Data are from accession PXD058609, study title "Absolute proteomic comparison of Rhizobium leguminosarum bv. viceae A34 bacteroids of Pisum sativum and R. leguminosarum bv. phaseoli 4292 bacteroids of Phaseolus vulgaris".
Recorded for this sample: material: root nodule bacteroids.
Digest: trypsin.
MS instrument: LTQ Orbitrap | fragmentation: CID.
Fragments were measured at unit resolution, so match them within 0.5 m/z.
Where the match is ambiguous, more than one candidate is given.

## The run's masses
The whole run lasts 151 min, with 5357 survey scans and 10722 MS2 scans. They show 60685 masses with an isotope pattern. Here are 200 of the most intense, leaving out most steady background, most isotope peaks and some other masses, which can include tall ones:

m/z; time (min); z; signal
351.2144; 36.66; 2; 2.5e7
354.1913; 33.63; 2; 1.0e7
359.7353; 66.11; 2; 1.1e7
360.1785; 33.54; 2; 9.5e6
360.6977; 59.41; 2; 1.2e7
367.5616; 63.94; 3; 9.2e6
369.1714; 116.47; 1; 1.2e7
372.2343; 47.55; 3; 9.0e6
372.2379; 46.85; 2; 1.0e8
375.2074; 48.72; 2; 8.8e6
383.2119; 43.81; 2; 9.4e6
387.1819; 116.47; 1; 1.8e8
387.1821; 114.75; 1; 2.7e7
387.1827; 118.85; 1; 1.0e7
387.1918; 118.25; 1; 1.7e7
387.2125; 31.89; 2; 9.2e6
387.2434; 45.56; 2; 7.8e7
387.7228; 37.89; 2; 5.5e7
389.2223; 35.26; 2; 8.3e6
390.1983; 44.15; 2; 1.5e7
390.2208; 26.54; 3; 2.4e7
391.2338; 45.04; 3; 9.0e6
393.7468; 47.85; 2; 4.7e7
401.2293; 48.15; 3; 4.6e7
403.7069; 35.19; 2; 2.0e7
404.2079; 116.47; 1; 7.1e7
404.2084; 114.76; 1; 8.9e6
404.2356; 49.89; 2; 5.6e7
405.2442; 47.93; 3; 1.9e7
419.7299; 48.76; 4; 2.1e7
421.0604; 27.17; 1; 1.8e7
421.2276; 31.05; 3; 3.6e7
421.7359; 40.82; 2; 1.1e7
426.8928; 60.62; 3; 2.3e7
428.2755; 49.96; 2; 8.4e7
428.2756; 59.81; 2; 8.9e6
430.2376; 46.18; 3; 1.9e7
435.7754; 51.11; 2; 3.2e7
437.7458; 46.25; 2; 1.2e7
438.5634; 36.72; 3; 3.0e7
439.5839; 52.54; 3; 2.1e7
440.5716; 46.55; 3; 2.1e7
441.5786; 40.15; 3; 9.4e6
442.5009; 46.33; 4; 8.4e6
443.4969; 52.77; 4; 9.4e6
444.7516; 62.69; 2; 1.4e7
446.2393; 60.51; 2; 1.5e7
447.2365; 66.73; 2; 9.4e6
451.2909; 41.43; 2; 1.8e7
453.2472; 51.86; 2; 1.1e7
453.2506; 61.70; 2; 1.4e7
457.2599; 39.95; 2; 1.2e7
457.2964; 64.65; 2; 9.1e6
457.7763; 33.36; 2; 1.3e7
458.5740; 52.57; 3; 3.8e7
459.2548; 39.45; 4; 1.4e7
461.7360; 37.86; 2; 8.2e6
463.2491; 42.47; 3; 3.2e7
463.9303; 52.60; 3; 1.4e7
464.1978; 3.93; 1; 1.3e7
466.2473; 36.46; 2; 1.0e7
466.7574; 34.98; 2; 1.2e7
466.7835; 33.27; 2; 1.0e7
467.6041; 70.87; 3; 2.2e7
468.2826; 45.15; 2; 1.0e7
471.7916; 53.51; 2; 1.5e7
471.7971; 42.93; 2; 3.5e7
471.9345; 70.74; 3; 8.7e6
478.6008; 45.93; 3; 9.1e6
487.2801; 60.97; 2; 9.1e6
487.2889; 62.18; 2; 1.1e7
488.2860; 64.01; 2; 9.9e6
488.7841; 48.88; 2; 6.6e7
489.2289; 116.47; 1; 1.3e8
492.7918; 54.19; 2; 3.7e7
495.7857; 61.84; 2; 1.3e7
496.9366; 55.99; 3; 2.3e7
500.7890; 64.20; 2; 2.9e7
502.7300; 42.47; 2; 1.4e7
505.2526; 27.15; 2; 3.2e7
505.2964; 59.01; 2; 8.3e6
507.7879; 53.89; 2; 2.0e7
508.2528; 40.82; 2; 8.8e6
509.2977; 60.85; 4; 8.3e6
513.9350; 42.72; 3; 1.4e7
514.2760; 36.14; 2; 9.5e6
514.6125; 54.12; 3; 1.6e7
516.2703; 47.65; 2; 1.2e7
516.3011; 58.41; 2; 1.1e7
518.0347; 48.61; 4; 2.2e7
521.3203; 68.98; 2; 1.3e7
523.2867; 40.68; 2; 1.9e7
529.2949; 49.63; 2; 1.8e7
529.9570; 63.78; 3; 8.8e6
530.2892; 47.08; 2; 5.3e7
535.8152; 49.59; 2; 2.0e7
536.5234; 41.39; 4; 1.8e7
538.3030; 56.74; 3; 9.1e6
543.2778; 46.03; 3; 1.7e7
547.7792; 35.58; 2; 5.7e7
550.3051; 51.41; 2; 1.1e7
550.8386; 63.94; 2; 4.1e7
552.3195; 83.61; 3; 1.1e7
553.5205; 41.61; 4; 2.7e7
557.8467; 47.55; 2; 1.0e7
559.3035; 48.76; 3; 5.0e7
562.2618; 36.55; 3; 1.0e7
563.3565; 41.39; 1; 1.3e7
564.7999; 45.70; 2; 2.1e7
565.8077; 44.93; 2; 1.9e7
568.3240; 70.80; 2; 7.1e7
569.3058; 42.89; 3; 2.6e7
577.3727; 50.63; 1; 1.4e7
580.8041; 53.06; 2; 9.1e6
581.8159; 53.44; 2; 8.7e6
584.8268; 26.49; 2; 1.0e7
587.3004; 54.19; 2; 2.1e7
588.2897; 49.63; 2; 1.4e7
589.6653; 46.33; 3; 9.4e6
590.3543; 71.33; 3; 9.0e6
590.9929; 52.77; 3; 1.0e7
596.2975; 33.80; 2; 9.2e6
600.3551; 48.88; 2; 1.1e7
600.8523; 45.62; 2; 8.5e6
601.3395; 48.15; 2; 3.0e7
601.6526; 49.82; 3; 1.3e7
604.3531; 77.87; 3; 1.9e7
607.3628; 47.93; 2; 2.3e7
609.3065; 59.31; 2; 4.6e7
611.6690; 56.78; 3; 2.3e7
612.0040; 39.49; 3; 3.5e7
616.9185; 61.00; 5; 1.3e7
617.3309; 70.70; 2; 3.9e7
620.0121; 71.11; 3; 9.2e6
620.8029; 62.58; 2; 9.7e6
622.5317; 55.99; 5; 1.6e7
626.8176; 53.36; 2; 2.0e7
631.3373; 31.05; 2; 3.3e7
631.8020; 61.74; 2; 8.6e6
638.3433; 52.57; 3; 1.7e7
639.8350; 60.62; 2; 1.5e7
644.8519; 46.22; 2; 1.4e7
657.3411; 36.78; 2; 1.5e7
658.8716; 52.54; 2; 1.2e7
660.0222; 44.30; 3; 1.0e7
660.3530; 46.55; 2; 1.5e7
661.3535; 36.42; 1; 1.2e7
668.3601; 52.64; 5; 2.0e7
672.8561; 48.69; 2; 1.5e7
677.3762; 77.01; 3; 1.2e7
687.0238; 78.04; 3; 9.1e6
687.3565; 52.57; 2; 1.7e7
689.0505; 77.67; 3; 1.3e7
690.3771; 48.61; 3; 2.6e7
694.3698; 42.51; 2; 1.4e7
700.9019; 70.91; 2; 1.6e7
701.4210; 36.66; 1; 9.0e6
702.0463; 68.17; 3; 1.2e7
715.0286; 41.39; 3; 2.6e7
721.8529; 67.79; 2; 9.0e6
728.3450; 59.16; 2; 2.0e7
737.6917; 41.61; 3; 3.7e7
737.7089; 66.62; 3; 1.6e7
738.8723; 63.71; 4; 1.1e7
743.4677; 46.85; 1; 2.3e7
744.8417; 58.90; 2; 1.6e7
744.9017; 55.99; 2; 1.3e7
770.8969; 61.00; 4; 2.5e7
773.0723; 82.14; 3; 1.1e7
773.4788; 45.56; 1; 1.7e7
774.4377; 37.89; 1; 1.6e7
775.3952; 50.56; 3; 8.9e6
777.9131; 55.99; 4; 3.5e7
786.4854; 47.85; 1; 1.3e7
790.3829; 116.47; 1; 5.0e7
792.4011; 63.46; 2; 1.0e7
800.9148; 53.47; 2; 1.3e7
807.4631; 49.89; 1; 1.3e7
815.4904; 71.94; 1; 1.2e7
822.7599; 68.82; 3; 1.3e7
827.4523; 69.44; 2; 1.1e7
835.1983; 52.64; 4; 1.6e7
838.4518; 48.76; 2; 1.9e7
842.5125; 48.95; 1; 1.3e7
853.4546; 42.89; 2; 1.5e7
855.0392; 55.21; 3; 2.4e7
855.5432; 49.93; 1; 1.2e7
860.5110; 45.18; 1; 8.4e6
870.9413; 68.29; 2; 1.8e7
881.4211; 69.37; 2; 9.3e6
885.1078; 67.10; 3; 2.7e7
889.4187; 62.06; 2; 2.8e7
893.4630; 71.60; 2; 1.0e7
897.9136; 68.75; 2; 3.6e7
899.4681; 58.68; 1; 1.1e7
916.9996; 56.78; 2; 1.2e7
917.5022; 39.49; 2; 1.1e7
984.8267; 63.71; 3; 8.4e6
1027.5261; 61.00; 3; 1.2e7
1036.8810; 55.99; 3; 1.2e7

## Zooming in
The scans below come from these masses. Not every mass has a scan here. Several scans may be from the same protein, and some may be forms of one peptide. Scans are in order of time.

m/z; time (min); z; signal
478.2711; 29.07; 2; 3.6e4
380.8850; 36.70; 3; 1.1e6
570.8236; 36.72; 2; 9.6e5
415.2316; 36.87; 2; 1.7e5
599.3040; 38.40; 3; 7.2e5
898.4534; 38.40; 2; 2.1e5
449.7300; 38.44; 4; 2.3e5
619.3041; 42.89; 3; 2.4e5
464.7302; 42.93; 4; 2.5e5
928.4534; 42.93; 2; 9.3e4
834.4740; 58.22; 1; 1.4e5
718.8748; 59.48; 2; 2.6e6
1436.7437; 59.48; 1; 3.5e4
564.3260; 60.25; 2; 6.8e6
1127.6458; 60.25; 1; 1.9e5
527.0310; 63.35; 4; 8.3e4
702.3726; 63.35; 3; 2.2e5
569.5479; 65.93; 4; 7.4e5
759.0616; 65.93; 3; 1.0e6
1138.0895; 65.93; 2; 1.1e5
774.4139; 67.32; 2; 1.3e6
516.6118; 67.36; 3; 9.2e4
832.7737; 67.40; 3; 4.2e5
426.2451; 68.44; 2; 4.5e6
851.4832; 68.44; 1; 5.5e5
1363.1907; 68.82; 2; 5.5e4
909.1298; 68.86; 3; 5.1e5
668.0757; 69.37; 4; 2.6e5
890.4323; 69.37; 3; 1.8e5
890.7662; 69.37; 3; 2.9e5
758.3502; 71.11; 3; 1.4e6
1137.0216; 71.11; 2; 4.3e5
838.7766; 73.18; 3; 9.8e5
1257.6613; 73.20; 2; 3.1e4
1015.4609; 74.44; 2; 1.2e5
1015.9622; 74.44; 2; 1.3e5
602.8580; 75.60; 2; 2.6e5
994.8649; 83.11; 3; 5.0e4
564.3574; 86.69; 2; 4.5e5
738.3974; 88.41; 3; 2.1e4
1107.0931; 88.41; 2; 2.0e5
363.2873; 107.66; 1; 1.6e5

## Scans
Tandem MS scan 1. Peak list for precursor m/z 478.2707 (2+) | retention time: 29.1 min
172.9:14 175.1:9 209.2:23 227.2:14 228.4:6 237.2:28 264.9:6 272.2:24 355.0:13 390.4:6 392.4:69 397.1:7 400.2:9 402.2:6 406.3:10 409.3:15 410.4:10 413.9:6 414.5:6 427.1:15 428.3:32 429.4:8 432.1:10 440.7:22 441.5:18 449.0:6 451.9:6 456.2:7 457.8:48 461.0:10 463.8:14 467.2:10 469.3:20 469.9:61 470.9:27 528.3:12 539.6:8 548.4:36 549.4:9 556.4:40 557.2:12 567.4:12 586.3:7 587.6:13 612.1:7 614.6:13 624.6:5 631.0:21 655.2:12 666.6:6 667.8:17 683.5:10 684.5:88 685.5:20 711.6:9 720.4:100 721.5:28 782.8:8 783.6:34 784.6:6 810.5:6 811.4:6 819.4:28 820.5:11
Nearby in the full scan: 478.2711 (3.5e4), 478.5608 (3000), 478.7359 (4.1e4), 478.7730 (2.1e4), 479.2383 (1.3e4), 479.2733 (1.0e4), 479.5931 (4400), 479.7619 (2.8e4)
Annotated peaks: 175.1 -> y2, 428.3 -> y4, 556.4 -> y5, 684.5 -> y6, 783.6 -> y7, 392.4 -> y7 2+, 400.2 -> b4, 528.3 -> b5, 272.2 -> y3 or b3, 469.3 -> prec-H2O 2+, 429.4 -> y4 M+1, 685.5 -> y6 M+1, 784.6 -> y7 M+1
Possible identities:
#1 TAVQQRPVG, 99%
From: histidine kinase (A4U53_32440, A0A179BDL0)

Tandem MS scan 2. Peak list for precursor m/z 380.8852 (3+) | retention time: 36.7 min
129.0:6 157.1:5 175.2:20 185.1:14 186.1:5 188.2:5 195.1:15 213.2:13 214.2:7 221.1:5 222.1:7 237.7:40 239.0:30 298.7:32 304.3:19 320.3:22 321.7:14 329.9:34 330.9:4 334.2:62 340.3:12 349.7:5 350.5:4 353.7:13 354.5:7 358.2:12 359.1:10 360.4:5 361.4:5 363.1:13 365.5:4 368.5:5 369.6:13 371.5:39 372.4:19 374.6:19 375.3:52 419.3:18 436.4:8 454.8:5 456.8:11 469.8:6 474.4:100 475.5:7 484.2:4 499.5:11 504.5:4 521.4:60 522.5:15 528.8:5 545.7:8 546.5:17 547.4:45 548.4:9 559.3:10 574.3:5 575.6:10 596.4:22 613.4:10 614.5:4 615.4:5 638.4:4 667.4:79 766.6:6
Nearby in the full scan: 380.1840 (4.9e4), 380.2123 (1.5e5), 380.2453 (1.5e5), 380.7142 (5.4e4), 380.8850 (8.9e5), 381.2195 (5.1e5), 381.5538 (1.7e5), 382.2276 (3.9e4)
Annotated peaks: 175.2 -> y1, 304.3 -> y2, 375.3 -> y3, 188.2 -> y3 2+, 474.4 -> y4, 237.7 -> y4 2+, 321.7 -> y6 2+, 499.5 -> b5, 596.4 -> b6, 298.7 -> b6 2+, 667.4 -> b7, 334.2 -> b7 2+, 766.6 -> b8, 419.3 -> b9 2+, 358.2 -> y3-NH3, 475.5 -> y4 M+1
Possible identities:
#1 KALADPAVAER, 99%
From: Tripartite tricarboxylate transporter substrate binding protein (CUJ84_Chr003990, A0A2K9Z7V8)

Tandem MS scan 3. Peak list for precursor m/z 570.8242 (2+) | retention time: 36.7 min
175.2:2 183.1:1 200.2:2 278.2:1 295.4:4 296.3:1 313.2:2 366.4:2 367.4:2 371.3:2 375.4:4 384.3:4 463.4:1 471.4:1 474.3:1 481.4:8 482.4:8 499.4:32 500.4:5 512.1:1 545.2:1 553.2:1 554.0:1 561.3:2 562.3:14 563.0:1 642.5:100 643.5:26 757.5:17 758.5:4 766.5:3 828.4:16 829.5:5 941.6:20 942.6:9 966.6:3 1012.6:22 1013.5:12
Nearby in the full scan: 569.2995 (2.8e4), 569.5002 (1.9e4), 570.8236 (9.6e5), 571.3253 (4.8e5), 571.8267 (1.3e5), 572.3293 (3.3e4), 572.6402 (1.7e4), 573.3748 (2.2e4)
Same neutral mass as scan 2, in a different charge state and at about the same time. Recurring here: that scan's b5, b8, y1, y3 and y4.
Annotated peaks: 175.2 -> y1, 375.4 -> y3, 474.3 -> y4, 642.5 -> y6, 757.5 -> y7, 828.4 -> y8, 941.6 -> y9, 1012.6 -> y10, 200.2 -> b2, 313.2 -> b3, 384.3 -> b4, 499.4 -> b5, 766.5 -> b8, 966.6 -> b10, 183.1 -> b2-NH3, 295.4 -> b3-H2O, 366.4 -> b4-H2O, 481.4 -> b5-H2O, 500.4 -> b5 M+1, 643.5 -> y6 M+1, 758.5 -> y7 M+1, 829.5 -> y8 M+1, 942.6 -> y9 M+1, 1013.5 -> y10 M+1
Possible identities:
#1 KALADPAVAER, 99%
From: Tripartite tricarboxylate transporter substrate binding protein (CUJ84_Chr003990, A0A2K9Z7V8)

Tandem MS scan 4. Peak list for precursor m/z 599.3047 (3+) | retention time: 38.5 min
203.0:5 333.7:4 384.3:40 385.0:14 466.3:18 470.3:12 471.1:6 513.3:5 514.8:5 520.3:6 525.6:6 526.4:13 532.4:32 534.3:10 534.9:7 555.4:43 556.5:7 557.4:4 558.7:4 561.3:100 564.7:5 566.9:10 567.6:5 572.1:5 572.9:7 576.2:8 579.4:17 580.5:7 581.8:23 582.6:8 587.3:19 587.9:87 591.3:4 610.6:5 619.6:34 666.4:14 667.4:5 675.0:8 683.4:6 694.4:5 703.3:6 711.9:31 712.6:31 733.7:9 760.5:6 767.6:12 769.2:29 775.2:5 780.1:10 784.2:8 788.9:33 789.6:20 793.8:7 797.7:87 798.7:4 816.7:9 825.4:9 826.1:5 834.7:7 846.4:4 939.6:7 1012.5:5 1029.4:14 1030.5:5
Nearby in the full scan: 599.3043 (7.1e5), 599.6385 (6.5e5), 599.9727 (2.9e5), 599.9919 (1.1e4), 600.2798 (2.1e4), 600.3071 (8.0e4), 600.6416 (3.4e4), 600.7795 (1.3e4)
Annotated peaks: 466.3 -> y3, 579.4 -> y4, 666.4 -> y5, 767.6 -> y6, 384.3 -> y6 2+, 939.6 -> y8, 470.3 -> y8 2+, 534.3 -> y9 2+, 619.6 -> y11 2+, 683.4 -> y12 2+, 711.9 -> y13 2+, 769.2 -> y14 2+, 797.7 -> y15 2+, 532.4 -> y15 3+, 203.0 -> b2, 1029.4 -> b11, 825.4 -> b16 2+, 1012.5 -> b11-NH3, 816.7 -> b16-H2O 2+, 561.3 -> y16 3+ or y4-H2O, 580.5 -> y4 M+1, 667.4 -> y5 M+1, 1030.5 -> b11 M+1
Possible identities:
#1 DSGNGQGLKGDTSLYRK, 99%
From: Phytase-like domain-containing protein (GUK36_25550, A0A6P0DLC9)

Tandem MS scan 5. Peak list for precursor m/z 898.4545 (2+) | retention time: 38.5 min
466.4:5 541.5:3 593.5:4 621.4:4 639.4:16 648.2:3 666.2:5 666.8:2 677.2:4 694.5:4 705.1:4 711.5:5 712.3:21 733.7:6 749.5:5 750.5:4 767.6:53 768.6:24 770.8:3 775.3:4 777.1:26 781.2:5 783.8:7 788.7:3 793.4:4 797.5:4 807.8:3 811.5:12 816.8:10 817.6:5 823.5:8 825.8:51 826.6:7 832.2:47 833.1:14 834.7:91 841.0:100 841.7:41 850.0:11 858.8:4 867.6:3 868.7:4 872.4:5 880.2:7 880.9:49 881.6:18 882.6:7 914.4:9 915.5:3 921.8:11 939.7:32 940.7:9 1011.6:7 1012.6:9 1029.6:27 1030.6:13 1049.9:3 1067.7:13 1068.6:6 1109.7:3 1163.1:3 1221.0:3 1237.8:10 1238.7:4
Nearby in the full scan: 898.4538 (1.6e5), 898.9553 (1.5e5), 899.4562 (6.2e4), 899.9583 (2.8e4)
Same neutral mass as scan 4, in a different charge state and at about the same time. The peaks in common include scan 4's b11, b16 2+, y3, y6, y8 and y15 2+.
Annotated peaks: 466.4 -> y3, 767.6 -> y6, 882.6 -> y7, 939.7 -> y8, 1067.7 -> y9, 1237.8 -> y11, 797.5 -> y15 2+, 841.0 -> y16 2+, 914.4 -> b10, 1029.6 -> b11, 825.8 -> b16 2+, 749.5 -> y6-H2O, 832.2 -> y16-H2O 2+, 711.5 -> b8-H2O, 1011.6 -> b11-H2O, 1012.6 -> b11-NH3, 712.3 -> b8-NH3 or y13 2+, 768.6 -> y6 M+1, 915.5 -> b10 M+1, 940.7 -> y8 M+1, 1030.6 -> b11 M+1, 1068.6 -> y9 M+1, 1238.7 -> y11 M+1
Possible identities:
#1 DSGNGQGLKGDTSLYRK, 99%
From: Phytase-like domain-containing protein (GUK36_25550, A0A6P0DLC9)

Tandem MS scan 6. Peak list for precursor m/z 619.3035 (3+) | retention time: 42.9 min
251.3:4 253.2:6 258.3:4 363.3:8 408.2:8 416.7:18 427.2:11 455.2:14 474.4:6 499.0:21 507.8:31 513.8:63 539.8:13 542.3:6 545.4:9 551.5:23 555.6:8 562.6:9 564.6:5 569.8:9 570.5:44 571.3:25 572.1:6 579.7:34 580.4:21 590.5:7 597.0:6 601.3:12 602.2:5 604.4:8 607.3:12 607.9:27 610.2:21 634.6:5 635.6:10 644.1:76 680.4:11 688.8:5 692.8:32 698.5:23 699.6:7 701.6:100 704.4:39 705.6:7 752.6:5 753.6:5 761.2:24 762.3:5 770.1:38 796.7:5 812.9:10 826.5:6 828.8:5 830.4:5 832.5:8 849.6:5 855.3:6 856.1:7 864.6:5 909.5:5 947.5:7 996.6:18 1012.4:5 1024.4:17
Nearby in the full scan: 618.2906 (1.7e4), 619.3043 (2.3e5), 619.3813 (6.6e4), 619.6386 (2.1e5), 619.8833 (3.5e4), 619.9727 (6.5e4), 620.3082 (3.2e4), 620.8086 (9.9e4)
Annotated peaks: 363.3 -> y3, 590.5 -> y5, 704.4 -> y6, 832.5 -> y7, 416.7 -> y7 2+, 947.5 -> y8, 474.4 -> y8 2+, 579.7 -> y10 2+, 644.1 -> y12 2+, 701.6 -> y13 2+, 770.1 -> y14 2+, 513.8 -> y14 3+, 826.5 -> y15 2+, 551.5 -> y15 3+, 698.5 -> b7, 909.5 -> b9, 1024.4 -> b10, 499.0 -> b14 3+, 610.2 -> b6-NH3, 680.4 -> b7-H2O, 427.2 -> a4, 542.3 -> a5, 455.2 -> b4 or b9 2+, 570.5 -> y16 3+ or b5, 699.6 -> b7 M+1, 705.6 -> y6 M+1
Possible identities:
#1 FGLHN(+0.98)GAPNDKNNLSEK, 98%
From: Phytase-like domain-containing protein (GUK36_25550, A0A6P0DLC9)

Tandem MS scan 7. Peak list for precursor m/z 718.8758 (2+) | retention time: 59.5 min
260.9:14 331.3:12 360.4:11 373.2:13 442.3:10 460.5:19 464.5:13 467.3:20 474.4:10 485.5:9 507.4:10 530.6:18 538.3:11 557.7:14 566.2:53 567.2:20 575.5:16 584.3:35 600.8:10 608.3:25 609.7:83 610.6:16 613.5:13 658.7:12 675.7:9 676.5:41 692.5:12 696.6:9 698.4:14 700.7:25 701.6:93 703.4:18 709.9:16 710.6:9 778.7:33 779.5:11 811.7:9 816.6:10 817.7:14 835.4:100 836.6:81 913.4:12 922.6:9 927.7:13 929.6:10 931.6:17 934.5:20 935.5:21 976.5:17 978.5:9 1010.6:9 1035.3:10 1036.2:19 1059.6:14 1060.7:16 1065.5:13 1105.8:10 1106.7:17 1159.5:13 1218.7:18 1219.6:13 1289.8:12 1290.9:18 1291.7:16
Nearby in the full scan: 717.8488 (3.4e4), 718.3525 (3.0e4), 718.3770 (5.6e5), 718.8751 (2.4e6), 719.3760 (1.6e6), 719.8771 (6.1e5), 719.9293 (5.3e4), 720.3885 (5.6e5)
Annotated peaks: 360.4 -> y3, 507.4 -> y4, 608.3 -> y5, 778.7 -> y7, 835.4 -> y8, 934.5 -> y9, 1106.7 -> y11, 331.3 -> b3, 703.4 -> y6-H2O, 584.3 -> b6-H2O, 698.4 -> b8-H2O, 913.4 -> b10-NH3, 1059.6 -> b11-H2O, 709.9 -> prec-H2O 2+, 779.5 -> y7 M+1
Possible identities:
#1 ENSATVGGLTFVNK, 99%
From: Phytase-like domain-containing protein (GUK36_25550, A0A6P0DLC9)

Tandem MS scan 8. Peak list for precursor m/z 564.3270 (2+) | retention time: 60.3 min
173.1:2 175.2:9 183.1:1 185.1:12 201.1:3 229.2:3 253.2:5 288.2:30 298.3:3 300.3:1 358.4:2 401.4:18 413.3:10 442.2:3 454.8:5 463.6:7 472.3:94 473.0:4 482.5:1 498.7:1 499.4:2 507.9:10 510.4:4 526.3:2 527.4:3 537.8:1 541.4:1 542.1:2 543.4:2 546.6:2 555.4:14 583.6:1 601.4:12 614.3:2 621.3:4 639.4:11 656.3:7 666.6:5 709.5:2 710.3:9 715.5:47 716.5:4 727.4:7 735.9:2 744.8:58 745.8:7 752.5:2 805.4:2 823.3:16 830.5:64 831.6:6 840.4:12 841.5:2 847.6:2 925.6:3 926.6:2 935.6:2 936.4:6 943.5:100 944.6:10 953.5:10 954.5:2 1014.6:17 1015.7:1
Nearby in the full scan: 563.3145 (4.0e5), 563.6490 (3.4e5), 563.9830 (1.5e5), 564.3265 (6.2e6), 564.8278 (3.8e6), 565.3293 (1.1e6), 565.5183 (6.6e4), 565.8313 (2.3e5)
Annotated peaks: 175.2 -> y1, 288.2 -> y2, 401.4 -> y3, 472.3 -> y4, 601.4 -> y5, 715.5 -> y6, 830.5 -> y7, 943.5 -> y8, 1014.6 -> y9, 507.9 -> y9 2+, 185.1 -> b2, 298.3 -> b3, 413.3 -> b4, 527.4 -> b5, 656.3 -> b6, 727.4 -> b7, 840.4 -> b8, 953.5 -> b9, 510.4 -> b5-NH3, 639.4 -> b6-NH3, 709.5 -> b7-H2O, 710.3 -> b7-NH3, 823.3 -> b8-NH3, 935.6 -> b9-H2O, 936.4 -> b9-NH3, 555.4 -> prec-H2O 2+, 716.5 -> y6 M+1, 831.6 -> y7 M+1, 841.5 -> b8 M+1, 944.6 -> y8 M+1, 954.5 -> b9 M+1, 1015.7 -> y9 M+1
Possible identities:
#1 IALDNEAIIR, 99%
From: Phytase-like domain-containing protein (GUK36_25550, A0A6P0DLC9)

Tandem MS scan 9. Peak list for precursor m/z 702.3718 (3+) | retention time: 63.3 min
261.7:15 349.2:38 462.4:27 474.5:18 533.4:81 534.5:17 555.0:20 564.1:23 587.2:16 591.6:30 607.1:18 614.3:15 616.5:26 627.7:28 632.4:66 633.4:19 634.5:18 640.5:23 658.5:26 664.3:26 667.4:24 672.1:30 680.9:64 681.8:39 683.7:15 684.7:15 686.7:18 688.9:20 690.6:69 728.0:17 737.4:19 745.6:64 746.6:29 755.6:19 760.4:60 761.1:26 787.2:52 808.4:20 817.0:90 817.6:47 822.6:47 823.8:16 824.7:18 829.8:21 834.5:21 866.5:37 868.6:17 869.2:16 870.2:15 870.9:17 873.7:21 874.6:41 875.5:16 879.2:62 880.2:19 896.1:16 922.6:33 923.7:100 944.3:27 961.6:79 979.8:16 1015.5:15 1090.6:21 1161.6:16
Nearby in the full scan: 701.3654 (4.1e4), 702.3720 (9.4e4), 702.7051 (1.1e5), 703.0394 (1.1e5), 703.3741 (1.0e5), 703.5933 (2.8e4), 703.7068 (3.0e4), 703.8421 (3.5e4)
Annotated peaks: 349.2 -> y3, 462.4 -> y4, 533.4 -> y5, 632.4 -> y6, 745.6 -> y7, 874.6 -> y8, 961.6 -> y9, 1090.6 -> y10, 1161.6 -> y11, 896.1 -> y17 2+, 760.4 -> b7, 873.7 -> b8, 1015.5 -> b10, 616.5 -> b12 2+, 680.9 -> b13 2+, 737.4 -> b14 2+, 787.2 -> b15 2+, 822.6 -> b16 2+, 879.2 -> b17 2+, 922.6 -> b18 2+, 564.1 -> b11-H2O 2+, 672.1 -> b13-H2O 2+, 534.5 -> y5 M+1, 633.4 -> y6 M+1, 746.6 -> y7 M+1, 875.5 -> y8 M+1
Possible identities:
#1 DAKDKTTIAAESEIVALSDK, 99%
From: Phytase-like domain-containing protein (GUK36_25550, A0A6P0DLC9)

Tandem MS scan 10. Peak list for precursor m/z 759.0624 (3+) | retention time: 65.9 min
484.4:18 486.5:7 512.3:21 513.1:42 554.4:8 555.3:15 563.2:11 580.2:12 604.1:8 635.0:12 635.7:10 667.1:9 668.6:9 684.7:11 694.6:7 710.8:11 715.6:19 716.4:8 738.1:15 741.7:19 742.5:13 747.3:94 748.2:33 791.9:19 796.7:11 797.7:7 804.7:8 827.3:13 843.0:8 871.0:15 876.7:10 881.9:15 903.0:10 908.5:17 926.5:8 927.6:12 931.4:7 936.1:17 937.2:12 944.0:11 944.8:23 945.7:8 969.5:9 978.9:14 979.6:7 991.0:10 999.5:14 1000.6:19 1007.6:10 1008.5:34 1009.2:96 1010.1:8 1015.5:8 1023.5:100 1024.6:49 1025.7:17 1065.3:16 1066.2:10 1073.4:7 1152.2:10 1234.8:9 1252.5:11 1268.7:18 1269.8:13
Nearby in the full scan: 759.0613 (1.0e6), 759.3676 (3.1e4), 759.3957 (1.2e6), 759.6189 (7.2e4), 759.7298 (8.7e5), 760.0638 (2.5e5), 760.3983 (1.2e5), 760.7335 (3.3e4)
Annotated peaks: 484.4 -> y4, 555.3 -> y5, 926.5 -> y8, 1023.5 -> y9, 512.3 -> y9 2+, 1268.7 -> y12, 635.0 -> y12 2+, 684.7 -> y13 2+, 944.0 -> y18 2+, 1008.5 -> y19 2+, 908.5 -> b8, 1007.6 -> b9, 804.7 -> b15 2+, 1015.5 -> b19 2+, 1065.3 -> b20 2+, 979.6 -> a9, 1024.6 -> y9 M+1, 1269.8 -> y12 M+1
Possible identities:
#1 MKEFSATIVGSTPEELATHVK, 99%
From: Tripartite tricarboxylate transporter substrate binding protein (CUJ84_Chr003990, A0A2K9Z7V8)

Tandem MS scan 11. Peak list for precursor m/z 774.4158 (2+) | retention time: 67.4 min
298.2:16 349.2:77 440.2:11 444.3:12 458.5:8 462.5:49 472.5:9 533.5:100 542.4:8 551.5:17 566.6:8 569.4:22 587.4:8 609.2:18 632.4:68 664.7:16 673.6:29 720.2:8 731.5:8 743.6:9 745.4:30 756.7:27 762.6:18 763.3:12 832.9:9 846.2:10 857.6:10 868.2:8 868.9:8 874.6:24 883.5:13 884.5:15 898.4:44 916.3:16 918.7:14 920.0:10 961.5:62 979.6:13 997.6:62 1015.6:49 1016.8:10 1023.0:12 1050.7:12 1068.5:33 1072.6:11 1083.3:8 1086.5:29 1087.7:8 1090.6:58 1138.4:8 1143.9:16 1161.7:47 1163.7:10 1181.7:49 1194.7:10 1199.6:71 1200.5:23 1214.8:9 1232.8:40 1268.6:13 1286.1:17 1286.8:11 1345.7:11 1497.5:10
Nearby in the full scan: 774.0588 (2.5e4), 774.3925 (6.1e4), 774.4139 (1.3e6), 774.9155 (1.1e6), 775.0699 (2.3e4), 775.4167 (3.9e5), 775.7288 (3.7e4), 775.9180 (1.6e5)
Against scan 9, the neutral mass is about 557.28 Da lighter. Recurring here: scan 9's y4, y5, y6, y7, y8, y9, y10 and y11. Moved by the same mass: scan 9's b10 to 458.5 (b5 here).
Annotated peaks: 349.2 -> y3, 462.5 -> y4, 533.5 -> y5, 632.4 -> y6, 745.4 -> y7, 874.6 -> y8, 961.5 -> y9, 1090.6 -> y10, 1161.7 -> y11, 1232.8 -> y12, 1345.7 -> y13, 673.6 -> y13 2+, 458.5 -> b5, 587.4 -> b6, 1015.6 -> b10, 1086.5 -> b11, 1199.6 -> b12, 1286.8 -> b13, 444.3 -> y4-H2O, 857.6 -> y8-NH3, 1072.6 -> y10-H2O, 298.2 -> b3-H2O, 440.2 -> b5-H2O, 569.4 -> b6-H2O, 898.4 -> b9-H2O, 997.6 -> b10-H2O, 1181.7 -> b12-H2O, 1268.6 -> b13-H2O, 1016.8 -> b10 M+1, 1087.7 -> b11 M+1, 1200.5 -> b12 M+1
Possible identities:
#1 TTIAAESEIVALSDK, 99%
From: Phytase-like domain-containing protein (GUK36_25550, A0A6P0DLC9)

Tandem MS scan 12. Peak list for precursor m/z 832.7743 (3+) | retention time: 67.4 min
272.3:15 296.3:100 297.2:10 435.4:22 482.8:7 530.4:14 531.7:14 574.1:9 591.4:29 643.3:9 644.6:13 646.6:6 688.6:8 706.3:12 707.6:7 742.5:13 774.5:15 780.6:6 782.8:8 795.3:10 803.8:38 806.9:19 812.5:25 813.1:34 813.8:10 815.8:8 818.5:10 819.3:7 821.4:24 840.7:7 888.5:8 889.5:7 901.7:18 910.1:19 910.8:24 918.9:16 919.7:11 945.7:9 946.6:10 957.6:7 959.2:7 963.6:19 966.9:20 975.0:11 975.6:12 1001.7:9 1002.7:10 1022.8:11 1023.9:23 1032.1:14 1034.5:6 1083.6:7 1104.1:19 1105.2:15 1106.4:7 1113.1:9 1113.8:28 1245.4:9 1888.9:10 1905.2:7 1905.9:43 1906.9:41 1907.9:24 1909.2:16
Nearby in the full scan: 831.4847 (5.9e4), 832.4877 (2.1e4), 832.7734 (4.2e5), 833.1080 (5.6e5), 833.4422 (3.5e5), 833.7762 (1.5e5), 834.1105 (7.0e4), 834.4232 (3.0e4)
Annotated peaks: 591.4 -> y4, 296.3 -> y4 2+, 963.6 -> y8, 812.5 -> y14 2+, 918.9 -> y16 2+, 975.0 -> y17 2+, 813.8 -> y21 3+, 435.4 -> b4, 1905.9 -> b18, 888.5 -> y7-H2O, 946.6 -> y8-NH3, 1022.8 -> y18-H2O 2+, 530.4 -> b5-H2O, 1001.7 -> a9, 272.3 -> y2 or b3, 706.3 -> y5 or y12 2+, 742.5 -> y19 3+ or b20 3+, 1104.1 -> b20-H2O 2+ or y19-H2O 2+, 1113.1 -> y19 2+ or b20 2+, 1906.9 -> b18 M+1
Possible identities:
#1 GTLYLLPDRGYNAVGTVDYRPR, 90%
From: Phytase-like domain-containing protein (GUK36_25550, A0A6P0DLC9)

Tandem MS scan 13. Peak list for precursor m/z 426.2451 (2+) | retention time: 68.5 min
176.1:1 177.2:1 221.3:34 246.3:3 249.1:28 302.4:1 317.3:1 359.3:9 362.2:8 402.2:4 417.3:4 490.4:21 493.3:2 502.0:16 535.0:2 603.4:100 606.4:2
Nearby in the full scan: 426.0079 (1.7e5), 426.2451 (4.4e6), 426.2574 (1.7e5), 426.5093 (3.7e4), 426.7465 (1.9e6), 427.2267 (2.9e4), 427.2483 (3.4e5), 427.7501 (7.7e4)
Annotated peaks: 246.3 -> y2, 359.3 -> y3, 490.4 -> y4, 603.4 -> y5, 249.1 -> b2, 362.2 -> b3, 493.3 -> b4, 606.4 -> b5, 221.3 -> a2, 417.3 -> prec-H2O 2+
Possible identities:
#1 TFLMLAR, 99%
From: Phytase-like domain-containing protein (GUK36_25550, A0A6P0DLC9)

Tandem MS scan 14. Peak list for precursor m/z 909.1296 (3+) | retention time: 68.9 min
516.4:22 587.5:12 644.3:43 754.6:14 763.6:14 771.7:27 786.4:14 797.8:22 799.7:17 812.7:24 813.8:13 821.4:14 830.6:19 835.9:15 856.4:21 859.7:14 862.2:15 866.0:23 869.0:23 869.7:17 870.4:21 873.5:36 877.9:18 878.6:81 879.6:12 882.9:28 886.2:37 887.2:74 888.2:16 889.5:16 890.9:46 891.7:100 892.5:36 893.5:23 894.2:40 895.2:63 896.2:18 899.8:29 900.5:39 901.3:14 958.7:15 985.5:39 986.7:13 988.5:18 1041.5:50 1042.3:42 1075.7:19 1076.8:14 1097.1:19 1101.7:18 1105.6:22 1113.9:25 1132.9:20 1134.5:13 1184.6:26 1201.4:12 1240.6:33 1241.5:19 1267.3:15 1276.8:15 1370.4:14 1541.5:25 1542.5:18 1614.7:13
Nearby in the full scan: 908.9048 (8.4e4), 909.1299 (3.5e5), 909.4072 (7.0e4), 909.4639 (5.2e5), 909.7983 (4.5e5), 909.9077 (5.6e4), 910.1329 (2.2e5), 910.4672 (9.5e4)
Annotated peaks: 516.4 -> y5, 644.3 -> y7, 985.5 -> y11, 1184.6 -> y14, 763.6 -> y17 2+, 869.7 -> y19 2+, 1075.7 -> y23 2+, 988.5 -> b9, 771.7 -> b14 2+, 835.9 -> b16 2+, 1041.5 -> b21 2+, 1105.6 -> b23 2+, 1134.5 -> b24 2+, 1240.6 -> b26 2+, 797.8 -> b15-H2O 2+, 1267.3 -> b27-H2O 2+
Possible identities:
#1 MSEDLGQQVIVQNVAGAGGNLGAGNVAR, 90%
From: Tripartite tricarboxylate transporter substrate binding protein (CUJ84_Chr003990, A0A2K9Z7V8)

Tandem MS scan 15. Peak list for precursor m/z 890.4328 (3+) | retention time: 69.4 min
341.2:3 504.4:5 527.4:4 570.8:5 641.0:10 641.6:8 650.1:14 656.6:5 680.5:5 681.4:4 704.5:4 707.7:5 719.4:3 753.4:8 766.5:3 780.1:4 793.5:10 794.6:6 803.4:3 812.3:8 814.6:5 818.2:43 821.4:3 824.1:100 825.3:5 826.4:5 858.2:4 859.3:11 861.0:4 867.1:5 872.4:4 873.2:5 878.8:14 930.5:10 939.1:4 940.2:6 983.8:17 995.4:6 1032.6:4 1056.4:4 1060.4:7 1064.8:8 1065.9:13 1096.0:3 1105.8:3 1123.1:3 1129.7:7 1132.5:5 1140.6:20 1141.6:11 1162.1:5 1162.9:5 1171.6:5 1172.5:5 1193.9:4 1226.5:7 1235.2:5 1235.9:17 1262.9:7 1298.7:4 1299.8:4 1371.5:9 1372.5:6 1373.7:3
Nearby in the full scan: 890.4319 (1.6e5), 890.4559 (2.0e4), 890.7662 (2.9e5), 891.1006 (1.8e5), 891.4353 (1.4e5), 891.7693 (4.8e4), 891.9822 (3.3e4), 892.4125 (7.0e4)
Annotated peaks: 680.5 -> y6, 793.5 -> y7, 930.5 -> y8, 1140.6 -> y10, 1298.7 -> y12, 650.1 -> y12 2+, 940.2 -> y18 2+, 983.8 -> y19 2+, 1064.8 -> y20 2+, 1235.2 -> y23 2+, 824.1 -> y23 3+, 1371.5 -> b13, 939.1 -> b18 2+, 995.4 -> b19 2+, 641.0 -> y12-H2O 2+, 818.2 -> y23-NH3 3+ or y23-H2O 3+, 794.6 -> y7 M+1, 1141.6 -> y10 M+1, 1372.5 -> b13 M+1
Possible identities:
#1 AEPDKYSYASSGN(+0.98)GTPLHLSGELFK, 95%
From: Tripartite tricarboxylate transporter substrate binding protein (CUJ84_Chr003990, A0A2K9Z7V8)

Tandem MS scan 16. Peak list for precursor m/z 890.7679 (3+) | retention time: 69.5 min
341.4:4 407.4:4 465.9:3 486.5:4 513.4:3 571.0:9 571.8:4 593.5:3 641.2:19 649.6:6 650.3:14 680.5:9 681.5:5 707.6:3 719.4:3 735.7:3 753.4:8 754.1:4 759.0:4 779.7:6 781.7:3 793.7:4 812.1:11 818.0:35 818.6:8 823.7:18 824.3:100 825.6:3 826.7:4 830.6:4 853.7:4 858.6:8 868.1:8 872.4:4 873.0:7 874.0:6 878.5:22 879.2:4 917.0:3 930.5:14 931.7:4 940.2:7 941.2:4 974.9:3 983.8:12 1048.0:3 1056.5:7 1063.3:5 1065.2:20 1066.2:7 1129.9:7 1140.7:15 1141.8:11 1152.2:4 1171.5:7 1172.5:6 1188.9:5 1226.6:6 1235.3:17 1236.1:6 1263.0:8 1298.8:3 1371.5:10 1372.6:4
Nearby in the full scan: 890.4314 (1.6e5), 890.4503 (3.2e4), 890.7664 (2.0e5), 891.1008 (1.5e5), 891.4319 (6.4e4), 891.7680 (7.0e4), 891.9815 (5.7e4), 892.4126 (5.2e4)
Annotated peaks: 407.4 -> y3, 593.5 -> y5, 680.5 -> y6, 930.5 -> y8, 1140.7 -> y10, 571.0 -> y10 2+, 1298.8 -> y12, 707.6 -> y13 2+, 858.6 -> y17 2+, 940.2 -> y18 2+, 983.8 -> y19 2+, 1065.2 -> y20 2+, 1235.3 -> y23 2+, 1371.5 -> b13, 818.0 -> y23-H2O 3+, 641.2 -> y12-H2O 2+ or y12-NH3 2+, 650.3 -> y12 2+ or y19-H2O 3+, 681.5 -> y6 M+1, 931.7 -> y8 M+1, 1141.8 -> y10 M+1, 1372.6 -> b13 M+1
Possible identities:
#1 AEPDKYSYASSGN(+0.98)GTPLHLSGELFK selected as M+1, 85%
From: Tripartite tricarboxylate transporter substrate binding protein (CUJ84_Chr003990, A0A2K9Z7V8)

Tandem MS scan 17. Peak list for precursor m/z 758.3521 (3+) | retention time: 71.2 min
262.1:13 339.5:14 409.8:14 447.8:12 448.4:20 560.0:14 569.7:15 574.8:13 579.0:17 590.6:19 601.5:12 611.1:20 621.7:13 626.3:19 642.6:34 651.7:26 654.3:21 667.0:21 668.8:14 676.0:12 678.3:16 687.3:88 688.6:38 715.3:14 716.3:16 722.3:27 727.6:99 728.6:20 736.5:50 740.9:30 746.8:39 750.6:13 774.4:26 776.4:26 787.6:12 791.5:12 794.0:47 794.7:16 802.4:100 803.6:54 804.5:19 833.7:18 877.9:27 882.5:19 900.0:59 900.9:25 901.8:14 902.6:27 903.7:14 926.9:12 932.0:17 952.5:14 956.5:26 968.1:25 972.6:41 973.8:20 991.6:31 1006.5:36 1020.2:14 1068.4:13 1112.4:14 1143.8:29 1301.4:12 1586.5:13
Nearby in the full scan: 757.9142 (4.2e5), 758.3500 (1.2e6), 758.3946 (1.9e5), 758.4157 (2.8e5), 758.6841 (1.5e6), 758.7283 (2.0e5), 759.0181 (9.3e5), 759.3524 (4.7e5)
Annotated peaks: 262.1 -> y2, 687.3 -> y6, 802.4 -> y7, 972.6 -> y9, 678.3 -> b6, 882.5 -> b8, 1301.4 -> b13, 651.7 -> b13 2+, 736.5 -> b15 2+, 1586.5 -> b16, 794.0 -> b16 2+, 877.9 -> b18 2+, 1006.5 -> b20 2+, 952.5 -> b9-NH3, 727.6 -> b15-H2O 2+, 448.4 -> y3 or b4, 973.8 -> y9 M+1
Possible identities:
#1 DKFGETFGSGSGMAVDPAAWSR, 90%
From: Phytase-like domain-containing protein (GUK36_25550, A0A6P0DLC9)

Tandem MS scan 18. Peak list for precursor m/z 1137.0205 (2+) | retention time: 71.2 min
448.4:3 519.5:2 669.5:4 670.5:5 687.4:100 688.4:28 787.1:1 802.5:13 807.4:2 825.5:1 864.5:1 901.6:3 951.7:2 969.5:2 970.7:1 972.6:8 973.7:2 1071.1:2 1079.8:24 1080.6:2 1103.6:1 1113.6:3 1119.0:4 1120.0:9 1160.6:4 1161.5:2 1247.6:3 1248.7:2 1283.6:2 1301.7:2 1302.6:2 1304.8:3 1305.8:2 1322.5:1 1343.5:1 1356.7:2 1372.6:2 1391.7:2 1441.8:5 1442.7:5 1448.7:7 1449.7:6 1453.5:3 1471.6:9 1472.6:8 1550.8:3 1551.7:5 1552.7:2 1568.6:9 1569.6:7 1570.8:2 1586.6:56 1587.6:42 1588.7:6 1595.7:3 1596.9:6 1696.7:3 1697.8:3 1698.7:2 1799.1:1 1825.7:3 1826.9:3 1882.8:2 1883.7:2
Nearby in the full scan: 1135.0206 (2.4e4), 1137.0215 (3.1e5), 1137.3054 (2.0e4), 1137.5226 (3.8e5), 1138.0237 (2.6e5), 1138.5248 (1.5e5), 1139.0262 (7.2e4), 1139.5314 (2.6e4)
The same neutral mass as scan 17, in a different charge state and at about the same time. The peaks in common include scan 17's b13, b16, y6, y7 and y9.
Annotated peaks: 687.4 -> y6, 802.5 -> y7, 901.6 -> y8, 972.6 -> y9, 1103.6 -> y10, 1160.6 -> y11, 1247.6 -> y12, 1304.8 -> y13, 1391.7 -> y14, 1448.7 -> y15, 1595.7 -> y16, 1696.7 -> y17, 1079.8 -> y21 2+, 969.5 -> b9, 1113.6 -> b11, 1301.7 -> b13, 1372.6 -> b14, 1471.6 -> b15, 1586.6 -> b16, 669.5 -> y6-H2O, 670.5 -> y6-NH3, 807.4 -> b7-H2O, 1283.6 -> b13-H2O, 1453.5 -> b15-H2O, 1568.6 -> b16-H2O, 688.4 -> y6 M+1, 973.7 -> y9 M+1, 1161.5 -> y11 M+1, 1248.7 -> y12 M+1, 1302.6 -> b13 M+1, 1305.8 -> y13 M+1, 1449.7 -> y15 M+1, 1472.6 -> b15 M+1, 1587.6 -> b16 M+1, 1697.8 -> y17 M+1
Possible identities:
#1 DKFGETFGSGSGMAVDPAAWSR, 99%
From: Phytase-like domain-containing protein (GUK36_25550, A0A6P0DLC9)

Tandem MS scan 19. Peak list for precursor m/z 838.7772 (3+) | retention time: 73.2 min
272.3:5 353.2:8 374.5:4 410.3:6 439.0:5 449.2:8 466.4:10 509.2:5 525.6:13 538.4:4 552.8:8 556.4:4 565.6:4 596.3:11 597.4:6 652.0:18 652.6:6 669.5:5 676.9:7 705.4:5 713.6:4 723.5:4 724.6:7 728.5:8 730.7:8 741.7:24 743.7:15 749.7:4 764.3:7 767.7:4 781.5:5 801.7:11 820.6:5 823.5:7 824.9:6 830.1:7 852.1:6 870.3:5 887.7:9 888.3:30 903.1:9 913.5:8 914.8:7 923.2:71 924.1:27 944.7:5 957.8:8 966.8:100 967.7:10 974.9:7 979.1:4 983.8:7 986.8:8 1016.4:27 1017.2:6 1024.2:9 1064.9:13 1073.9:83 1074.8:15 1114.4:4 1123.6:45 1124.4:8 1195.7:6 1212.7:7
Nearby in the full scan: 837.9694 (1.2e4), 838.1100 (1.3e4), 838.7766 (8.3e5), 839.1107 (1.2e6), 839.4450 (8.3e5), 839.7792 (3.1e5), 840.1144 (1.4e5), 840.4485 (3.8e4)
Annotated peaks: 525.6 -> y5, 781.5 -> y8, 652.0 -> y13 2+, 801.7 -> y16 2+, 852.1 -> y17 2+, 887.7 -> y18 2+, 923.2 -> y19 2+, 966.8 -> y20 2+, 1016.4 -> y21 2+, 1073.9 -> y22 2+, 913.5 -> b10, 1212.7 -> b13, 903.1 -> b19 2+, 410.3 -> y4-H2O, 723.5 -> b8-H2O
Possible identities:
#1 VGIVDVSAATDIAGSDFDAGKPIAPK, 90%
From: Phytase-like domain-containing protein (GUK36_25550, A0A6P0DLC9)

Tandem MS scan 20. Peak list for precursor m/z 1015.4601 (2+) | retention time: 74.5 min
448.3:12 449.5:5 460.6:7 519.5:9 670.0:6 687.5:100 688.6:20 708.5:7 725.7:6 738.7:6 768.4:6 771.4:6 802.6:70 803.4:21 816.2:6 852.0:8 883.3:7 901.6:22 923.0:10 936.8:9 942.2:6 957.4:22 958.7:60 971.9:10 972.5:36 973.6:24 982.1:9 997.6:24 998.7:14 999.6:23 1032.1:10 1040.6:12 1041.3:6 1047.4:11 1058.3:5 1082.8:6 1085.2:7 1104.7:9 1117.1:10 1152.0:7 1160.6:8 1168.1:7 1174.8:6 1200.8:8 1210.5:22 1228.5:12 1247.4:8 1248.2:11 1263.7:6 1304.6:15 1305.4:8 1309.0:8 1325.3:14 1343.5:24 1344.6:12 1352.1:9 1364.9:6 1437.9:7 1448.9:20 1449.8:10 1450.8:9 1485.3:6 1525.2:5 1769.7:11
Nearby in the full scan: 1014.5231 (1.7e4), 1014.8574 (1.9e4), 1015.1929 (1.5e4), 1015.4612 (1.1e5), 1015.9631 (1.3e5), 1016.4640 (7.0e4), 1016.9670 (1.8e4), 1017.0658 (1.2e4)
Relative to scan 18, the neutral mass is about 243.12 Da lighter. Shared peaks include that scan's y6, y7, y8, y9, y11, y13 and y15. Shifted by that mass: that scan's b13 to 1058.3 (b11 here), b15 to 1228.5 (b13 here), b16 to 1343.5 (b14 here).
Annotated peaks: 448.3 -> y3, 519.5 -> y4, 687.5 -> y6, 802.6 -> y7, 901.6 -> y8, 972.5 -> y9, 1160.6 -> y11, 1304.6 -> y13, 1448.9 -> y15, 942.2 -> y19 2+, 1058.3 -> b11, 1228.5 -> b13, 1343.5 -> b14, 708.5 -> b7-H2O, 1040.6 -> b11-H2O, 1210.5 -> b13-H2O, 688.6 -> y6 M+1, 803.4 -> y7 M+1, 973.6 -> y9 M+1, 1305.4 -> y13 M+1, 1344.6 -> b14 M+1, 1449.8 -> y15 M+1
Possible identities:
#1 FGETFGSGSGMAVDPAAWSR, 99%
From: Phytase-like domain-containing protein (GUK36_25550, A0A6P0DLC9)

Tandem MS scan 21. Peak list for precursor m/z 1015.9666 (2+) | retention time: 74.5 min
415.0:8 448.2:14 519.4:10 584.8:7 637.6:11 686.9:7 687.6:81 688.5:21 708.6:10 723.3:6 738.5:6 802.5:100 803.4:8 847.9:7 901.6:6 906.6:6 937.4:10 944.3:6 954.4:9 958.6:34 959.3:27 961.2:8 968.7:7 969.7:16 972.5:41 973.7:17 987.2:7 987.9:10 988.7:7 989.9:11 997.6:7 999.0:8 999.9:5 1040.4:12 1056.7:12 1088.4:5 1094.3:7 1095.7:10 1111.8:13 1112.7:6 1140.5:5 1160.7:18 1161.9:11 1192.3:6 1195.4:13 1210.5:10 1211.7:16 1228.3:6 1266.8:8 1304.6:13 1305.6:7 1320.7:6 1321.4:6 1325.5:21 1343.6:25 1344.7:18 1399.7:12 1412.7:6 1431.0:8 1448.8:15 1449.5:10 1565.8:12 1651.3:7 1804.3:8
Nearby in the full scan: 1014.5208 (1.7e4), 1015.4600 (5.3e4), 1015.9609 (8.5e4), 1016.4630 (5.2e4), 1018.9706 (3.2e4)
Annotated peaks: 448.2 -> y3, 519.4 -> y4, 687.6 -> y6, 802.5 -> y7, 901.6 -> y8, 972.5 -> y9, 1160.7 -> y11, 1304.6 -> y13, 1448.8 -> y15, 1343.6 -> b14, 954.4 -> y9-H2O, 708.6 -> b7-H2O, 1040.4 -> b11-H2O, 1210.5 -> b13-H2O, 1325.5 -> b14-H2O, 1412.7 -> a15, 688.5 -> y6 M+1, 803.4 -> y7 M+1, 973.7 -> y9 M+1, 1305.6 -> y13 M+1, 1344.7 -> b14 M+1
Possible identities:
#1 FGETFGSGSGMAVDPAAWSR selected as M+1, 90%
From: Phytase-like domain-containing protein (GUK36_25550, A0A6P0DLC9)

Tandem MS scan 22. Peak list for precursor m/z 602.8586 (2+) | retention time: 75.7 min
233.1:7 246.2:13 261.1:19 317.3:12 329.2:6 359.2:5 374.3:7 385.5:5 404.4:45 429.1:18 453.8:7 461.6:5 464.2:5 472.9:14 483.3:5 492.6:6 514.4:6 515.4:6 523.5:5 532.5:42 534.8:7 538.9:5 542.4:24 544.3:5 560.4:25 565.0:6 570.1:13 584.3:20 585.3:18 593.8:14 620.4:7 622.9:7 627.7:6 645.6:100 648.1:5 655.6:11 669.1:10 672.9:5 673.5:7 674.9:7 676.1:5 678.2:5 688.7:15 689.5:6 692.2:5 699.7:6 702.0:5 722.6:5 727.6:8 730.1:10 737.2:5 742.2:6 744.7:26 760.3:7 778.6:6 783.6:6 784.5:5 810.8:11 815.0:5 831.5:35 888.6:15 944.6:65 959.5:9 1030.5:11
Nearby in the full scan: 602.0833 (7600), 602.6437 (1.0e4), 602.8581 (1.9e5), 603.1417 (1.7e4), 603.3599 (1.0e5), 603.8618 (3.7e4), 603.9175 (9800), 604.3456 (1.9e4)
Annotated peaks: 246.2 -> y2, 317.3 -> y3, 404.4 -> y4, 532.5 -> y5, 645.6 -> y6, 744.7 -> y7, 831.5 -> y8, 944.6 -> y9, 472.9 -> y9 2+, 261.1 -> b2, 374.3 -> b3, 560.4 -> b5, 673.5 -> b6, 888.6 -> b8, 959.5 -> b9, 1030.5 -> b10, 514.4 -> y5-H2O, 542.4 -> b5-H2O, 655.6 -> b6-H2O, 783.6 -> b7-H2O, 593.8 -> prec-H2O 2+
Possible identities:
#1 FIISVLQSAAR, 99%
From: Phytase-like domain-containing protein (GUK36_25550, A0A6P0DLC9)

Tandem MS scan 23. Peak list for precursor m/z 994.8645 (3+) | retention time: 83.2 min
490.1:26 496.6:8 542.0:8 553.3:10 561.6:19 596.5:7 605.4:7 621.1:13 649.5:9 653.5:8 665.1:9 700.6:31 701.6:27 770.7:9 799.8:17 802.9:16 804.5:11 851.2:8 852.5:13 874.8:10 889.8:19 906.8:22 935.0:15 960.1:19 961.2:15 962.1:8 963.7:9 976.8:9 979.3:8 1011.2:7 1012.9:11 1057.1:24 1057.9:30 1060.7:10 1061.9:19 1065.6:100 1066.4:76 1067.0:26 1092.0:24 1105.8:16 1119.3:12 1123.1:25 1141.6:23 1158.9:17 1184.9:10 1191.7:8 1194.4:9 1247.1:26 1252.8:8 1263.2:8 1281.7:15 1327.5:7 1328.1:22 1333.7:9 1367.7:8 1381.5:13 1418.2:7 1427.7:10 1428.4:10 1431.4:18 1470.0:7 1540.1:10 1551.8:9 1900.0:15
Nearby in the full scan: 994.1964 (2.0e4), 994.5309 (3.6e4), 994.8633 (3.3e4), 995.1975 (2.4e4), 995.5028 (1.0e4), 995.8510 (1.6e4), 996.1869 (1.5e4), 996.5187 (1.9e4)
Annotated peaks: 700.6 -> y6, 799.8 -> y7, 1061.9 -> y9, 1540.1 -> y13, 770.7 -> y13 2+, 1065.6 -> y18 2+, 1158.9 -> y20 2+, 1194.4 -> y21 2+, 1092.0 -> b19 2+, 1418.2 -> b25 2+
Possible identities:
#1 AMIYDAADPDHLKLVHEYVVPLPVFK selected as M+2, 90%
From: Phytase-like domain-containing protein (GUK36_25550, A0A6P0DLC9)

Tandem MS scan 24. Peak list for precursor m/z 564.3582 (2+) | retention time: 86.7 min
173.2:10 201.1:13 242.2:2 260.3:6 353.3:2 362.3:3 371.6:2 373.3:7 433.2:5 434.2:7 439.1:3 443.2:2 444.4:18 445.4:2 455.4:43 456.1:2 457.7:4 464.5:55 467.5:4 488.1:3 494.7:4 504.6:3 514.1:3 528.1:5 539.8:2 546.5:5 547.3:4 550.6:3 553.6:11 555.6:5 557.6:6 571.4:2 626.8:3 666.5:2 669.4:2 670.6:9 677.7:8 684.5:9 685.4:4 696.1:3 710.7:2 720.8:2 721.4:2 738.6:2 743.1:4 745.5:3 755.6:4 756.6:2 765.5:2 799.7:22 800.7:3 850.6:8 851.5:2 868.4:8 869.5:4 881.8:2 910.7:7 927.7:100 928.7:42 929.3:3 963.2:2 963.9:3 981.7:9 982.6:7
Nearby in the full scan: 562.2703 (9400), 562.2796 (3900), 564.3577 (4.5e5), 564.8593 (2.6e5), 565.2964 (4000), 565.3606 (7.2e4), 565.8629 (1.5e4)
Annotated peaks: 260.3 -> y2, 373.3 -> y3, 444.4 -> y4, 557.6 -> y5, 670.6 -> y6, 799.7 -> y7, 927.7 -> y8, 464.5 -> y8 2+, 201.1 -> b2, 571.4 -> b5, 684.5 -> b6, 755.6 -> b7, 868.4 -> b8, 981.7 -> b9, 242.2 -> y2-H2O, 910.7 -> y8-NH3, 455.4 -> y8-H2O 2+, 666.5 -> b6-H2O, 850.6 -> b8-H2O, 173.2 -> a2, 445.4 -> y4 M+1, 685.4 -> b6 M+1, 756.6 -> b7 M+1, 800.7 -> y7 M+1, 869.5 -> b8 M+1, 928.7 -> y8 M+1
Possible identities:
#1 TVQELIALLK, 99%
From: Tripartite tricarboxylate transporter substrate binding protein (CUJ84_Chr003990, A0A2K9Z7V8)

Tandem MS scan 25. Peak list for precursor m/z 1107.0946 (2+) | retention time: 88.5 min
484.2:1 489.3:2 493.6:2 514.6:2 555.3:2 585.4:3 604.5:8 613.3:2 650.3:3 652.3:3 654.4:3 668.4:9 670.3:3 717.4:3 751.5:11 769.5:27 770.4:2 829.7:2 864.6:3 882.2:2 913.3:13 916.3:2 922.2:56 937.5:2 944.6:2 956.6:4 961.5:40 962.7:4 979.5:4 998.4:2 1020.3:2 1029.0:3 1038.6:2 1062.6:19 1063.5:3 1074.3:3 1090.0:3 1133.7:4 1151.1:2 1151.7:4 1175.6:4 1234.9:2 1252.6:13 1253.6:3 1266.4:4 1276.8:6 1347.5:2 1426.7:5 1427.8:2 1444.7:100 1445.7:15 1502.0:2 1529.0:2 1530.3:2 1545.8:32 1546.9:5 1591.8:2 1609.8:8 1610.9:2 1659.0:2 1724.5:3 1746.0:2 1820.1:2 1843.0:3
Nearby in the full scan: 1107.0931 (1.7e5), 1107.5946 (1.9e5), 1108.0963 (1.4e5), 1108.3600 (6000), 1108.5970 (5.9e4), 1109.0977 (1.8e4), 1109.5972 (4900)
Annotated peaks: 489.3 -> y4, 604.5 -> y5, 717.4 -> y6, 864.6 -> y7, 961.5 -> y8, 1062.6 -> y9, 1175.6 -> y10, 1276.8 -> y11, 1444.7 -> y13, 1545.8 -> y14, 1659.0 -> y15, 1843.0 -> y17, 922.2 -> y17 2+, 979.5 -> y18 2+, 555.3 -> b6, 668.4 -> b7, 769.5 -> b8, 937.5 -> b10, 1038.6 -> b11, 1151.7 -> b12, 1252.6 -> b13, 1609.8 -> b16, 1426.7 -> y13-H2O, 913.3 -> y17-H2O 2+, 650.3 -> b7-H2O, 751.5 -> b8-H2O, 1133.7 -> b12-H2O, 1591.8 -> b16-H2O, 1820.1 -> b18-H2O, 770.4 -> b8 M+1, 962.7 -> y8 M+1, 1063.5 -> y9 M+1, 1253.6 -> b13 M+1, 1445.7 -> y13 M+1, 1546.9 -> y14 M+1, 1610.9 -> b16 M+1
Possible identities:
#1 GVVDPSLTPATLTPFIDLNDK, 85%
#2 GVVDPSLTPATLTPFIDINDK, 15%
From: Phytase-like domain-containing protein (GUK36_25550, A0A6P0DLC9)

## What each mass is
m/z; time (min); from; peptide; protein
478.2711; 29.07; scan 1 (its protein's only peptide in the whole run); TAVQQRPVG; histidine kinase (A0A179BDL0) (rests on one peptide)
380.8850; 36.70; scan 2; KALADPAVAER; Tripartite tricarboxylate transporter substrate binding protein (A0A2K9Z7V8)
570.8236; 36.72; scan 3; KALADPAVAER; Tripartite tricarboxylate transporter substrate binding protein (A0A2K9Z7V8)
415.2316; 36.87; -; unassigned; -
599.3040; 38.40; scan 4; DSGNGQGLKGDTSLYRK; Phytase-like domain-containing protein (A0A6P0DLC9)
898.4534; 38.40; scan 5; DSGNGQGLKGDTSLYRK; Phytase-like domain-containing protein (A0A6P0DLC9)
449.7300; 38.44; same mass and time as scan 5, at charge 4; DSGNGQGLKGDTSLYRK; Phytase-like domain-containing protein (A0A6P0DLC9)
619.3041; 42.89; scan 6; FGLHN(+0.98)GAPNDKNNLSEK; Phytase-like domain-containing protein (A0A6P0DLC9)
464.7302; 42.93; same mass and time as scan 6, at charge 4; FGLHN(+0.98)GAPNDKNNLSEK; Phytase-like domain-containing protein (A0A6P0DLC9)
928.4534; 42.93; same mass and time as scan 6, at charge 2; FGLHN(+0.98)GAPNDKNNLSEK; Phytase-like domain-containing protein (A0A6P0DLC9)
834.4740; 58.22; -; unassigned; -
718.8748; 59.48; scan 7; ENSATVGGLTFVNK; Phytase-like domain-containing protein (A0A6P0DLC9)
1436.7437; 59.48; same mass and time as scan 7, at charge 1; ENSATVGGLTFVNK; Phytase-like domain-containing protein (A0A6P0DLC9)
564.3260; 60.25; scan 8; IALDNEAIIR; Phytase-like domain-containing protein (A0A6P0DLC9)
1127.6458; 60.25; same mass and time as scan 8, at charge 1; IALDNEAIIR; Phytase-like domain-containing protein (A0A6P0DLC9)
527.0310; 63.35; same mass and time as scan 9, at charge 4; DAKDKTTIAAESEIVALSDK; Phytase-like domain-containing protein (A0A6P0DLC9)
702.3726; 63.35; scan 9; DAKDKTTIAAESEIVALSDK; Phytase-like domain-containing protein (A0A6P0DLC9)
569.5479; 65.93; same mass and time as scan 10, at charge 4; MKEFSATIVGSTPEELATHVK; Tripartite tricarboxylate transporter substrate binding protein (A0A2K9Z7V8)
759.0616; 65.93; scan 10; MKEFSATIVGSTPEELATHVK; Tripartite tricarboxylate transporter substrate binding protein (A0A2K9Z7V8)
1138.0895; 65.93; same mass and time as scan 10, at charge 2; MKEFSATIVGSTPEELATHVK; Tripartite tricarboxylate transporter substrate binding protein (A0A2K9Z7V8)
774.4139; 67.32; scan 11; TTIAAESEIVALSDK; Phytase-like domain-containing protein (A0A6P0DLC9)
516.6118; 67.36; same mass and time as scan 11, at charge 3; TTIAAESEIVALSDK; Phytase-like domain-containing protein (A0A6P0DLC9)
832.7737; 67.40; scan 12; GTLYLLPDRGYNAVGTVDYRPR; Phytase-like domain-containing protein (A0A6P0DLC9)
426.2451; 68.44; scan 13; TFLMLAR; Phytase-like domain-containing protein (A0A6P0DLC9)
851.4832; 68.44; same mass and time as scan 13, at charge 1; TFLMLAR; Phytase-like domain-containing protein (A0A6P0DLC9)
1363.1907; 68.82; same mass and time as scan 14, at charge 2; MSEDLGQQVIVQNVAGAGGNLGAGNVAR; Tripartite tricarboxylate transporter substrate binding protein (A0A2K9Z7V8)
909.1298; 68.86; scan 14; MSEDLGQQVIVQNVAGAGGNLGAGNVAR; Tripartite tricarboxylate transporter substrate binding protein (A0A2K9Z7V8)
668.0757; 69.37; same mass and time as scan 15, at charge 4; AEPDKYSYASSGN(+0.98)GTPLHLSGELFK; Tripartite tricarboxylate transporter substrate binding protein (A0A2K9Z7V8)
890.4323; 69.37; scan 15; AEPDKYSYASSGN(+0.98)GTPLHLSGELFK; Tripartite tricarboxylate transporter substrate binding protein (A0A2K9Z7V8)
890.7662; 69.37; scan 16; AEPDKYSYASSGN(+0.98)GTPLHLSGELFK selected as M+1; Tripartite tricarboxylate transporter substrate binding protein (A0A2K9Z7V8)
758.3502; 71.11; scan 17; DKFGETFGSGSGMAVDPAAWSR; Phytase-like domain-containing protein (A0A6P0DLC9)
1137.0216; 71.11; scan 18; DKFGETFGSGSGMAVDPAAWSR; Phytase-like domain-containing protein (A0A6P0DLC9)
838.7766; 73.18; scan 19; VGIVDVSAATDIAGSDFDAGKPIAPK; Phytase-like domain-containing protein (A0A6P0DLC9)
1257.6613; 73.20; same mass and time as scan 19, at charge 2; VGIVDVSAATDIAGSDFDAGKPIAPK; Phytase-like domain-containing protein (A0A6P0DLC9)
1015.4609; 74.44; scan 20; FGETFGSGSGMAVDPAAWSR; Phytase-like domain-containing protein (A0A6P0DLC9)
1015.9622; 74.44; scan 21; FGETFGSGSGMAVDPAAWSR selected as M+1; Phytase-like domain-containing protein (A0A6P0DLC9)
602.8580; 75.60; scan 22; FIISVLQSAAR; Phytase-like domain-containing protein (A0A6P0DLC9)
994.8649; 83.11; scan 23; AMIYDAADPDHLKLVHEYVVPLPVFK selected as M+2; Phytase-like domain-containing protein (A0A6P0DLC9)
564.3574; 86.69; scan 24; TVQELIALLK; Tripartite tricarboxylate transporter substrate binding protein (A0A2K9Z7V8)
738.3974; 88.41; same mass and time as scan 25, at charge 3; GVVDPSLTPATLTPFIDLNDK; Phytase-like domain-containing protein (A0A6P0DLC9)
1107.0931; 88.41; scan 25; GVVDPSLTPATLTPFIDLNDK; Phytase-like domain-containing protein (A0A6P0DLC9)
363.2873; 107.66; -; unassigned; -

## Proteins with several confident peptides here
- Scans 2, 3, 10, 14, 15, 16 and 24: 5 peptides of Tripartite tricarboxylate transporter substrate binding protein (CUJ84_Chr003990, A0A2K9Z7V8). These scans cover residues 61-88, 145-179 and 281-312 of its 330 residues.
- Scans 4, 5, 6, 7, 8, 9, 11, 12, 13, 17, 18, 19, 20, 21, 22, 23 and 25: 14 peptides of Phytase-like domain-containing protein (GUK36_25550, A0A6P0DLC9). These scans cover residues 29-42, 56-77, 84-105, 176-185, 268-278, 293-409 and 415-431 of its 495 residues.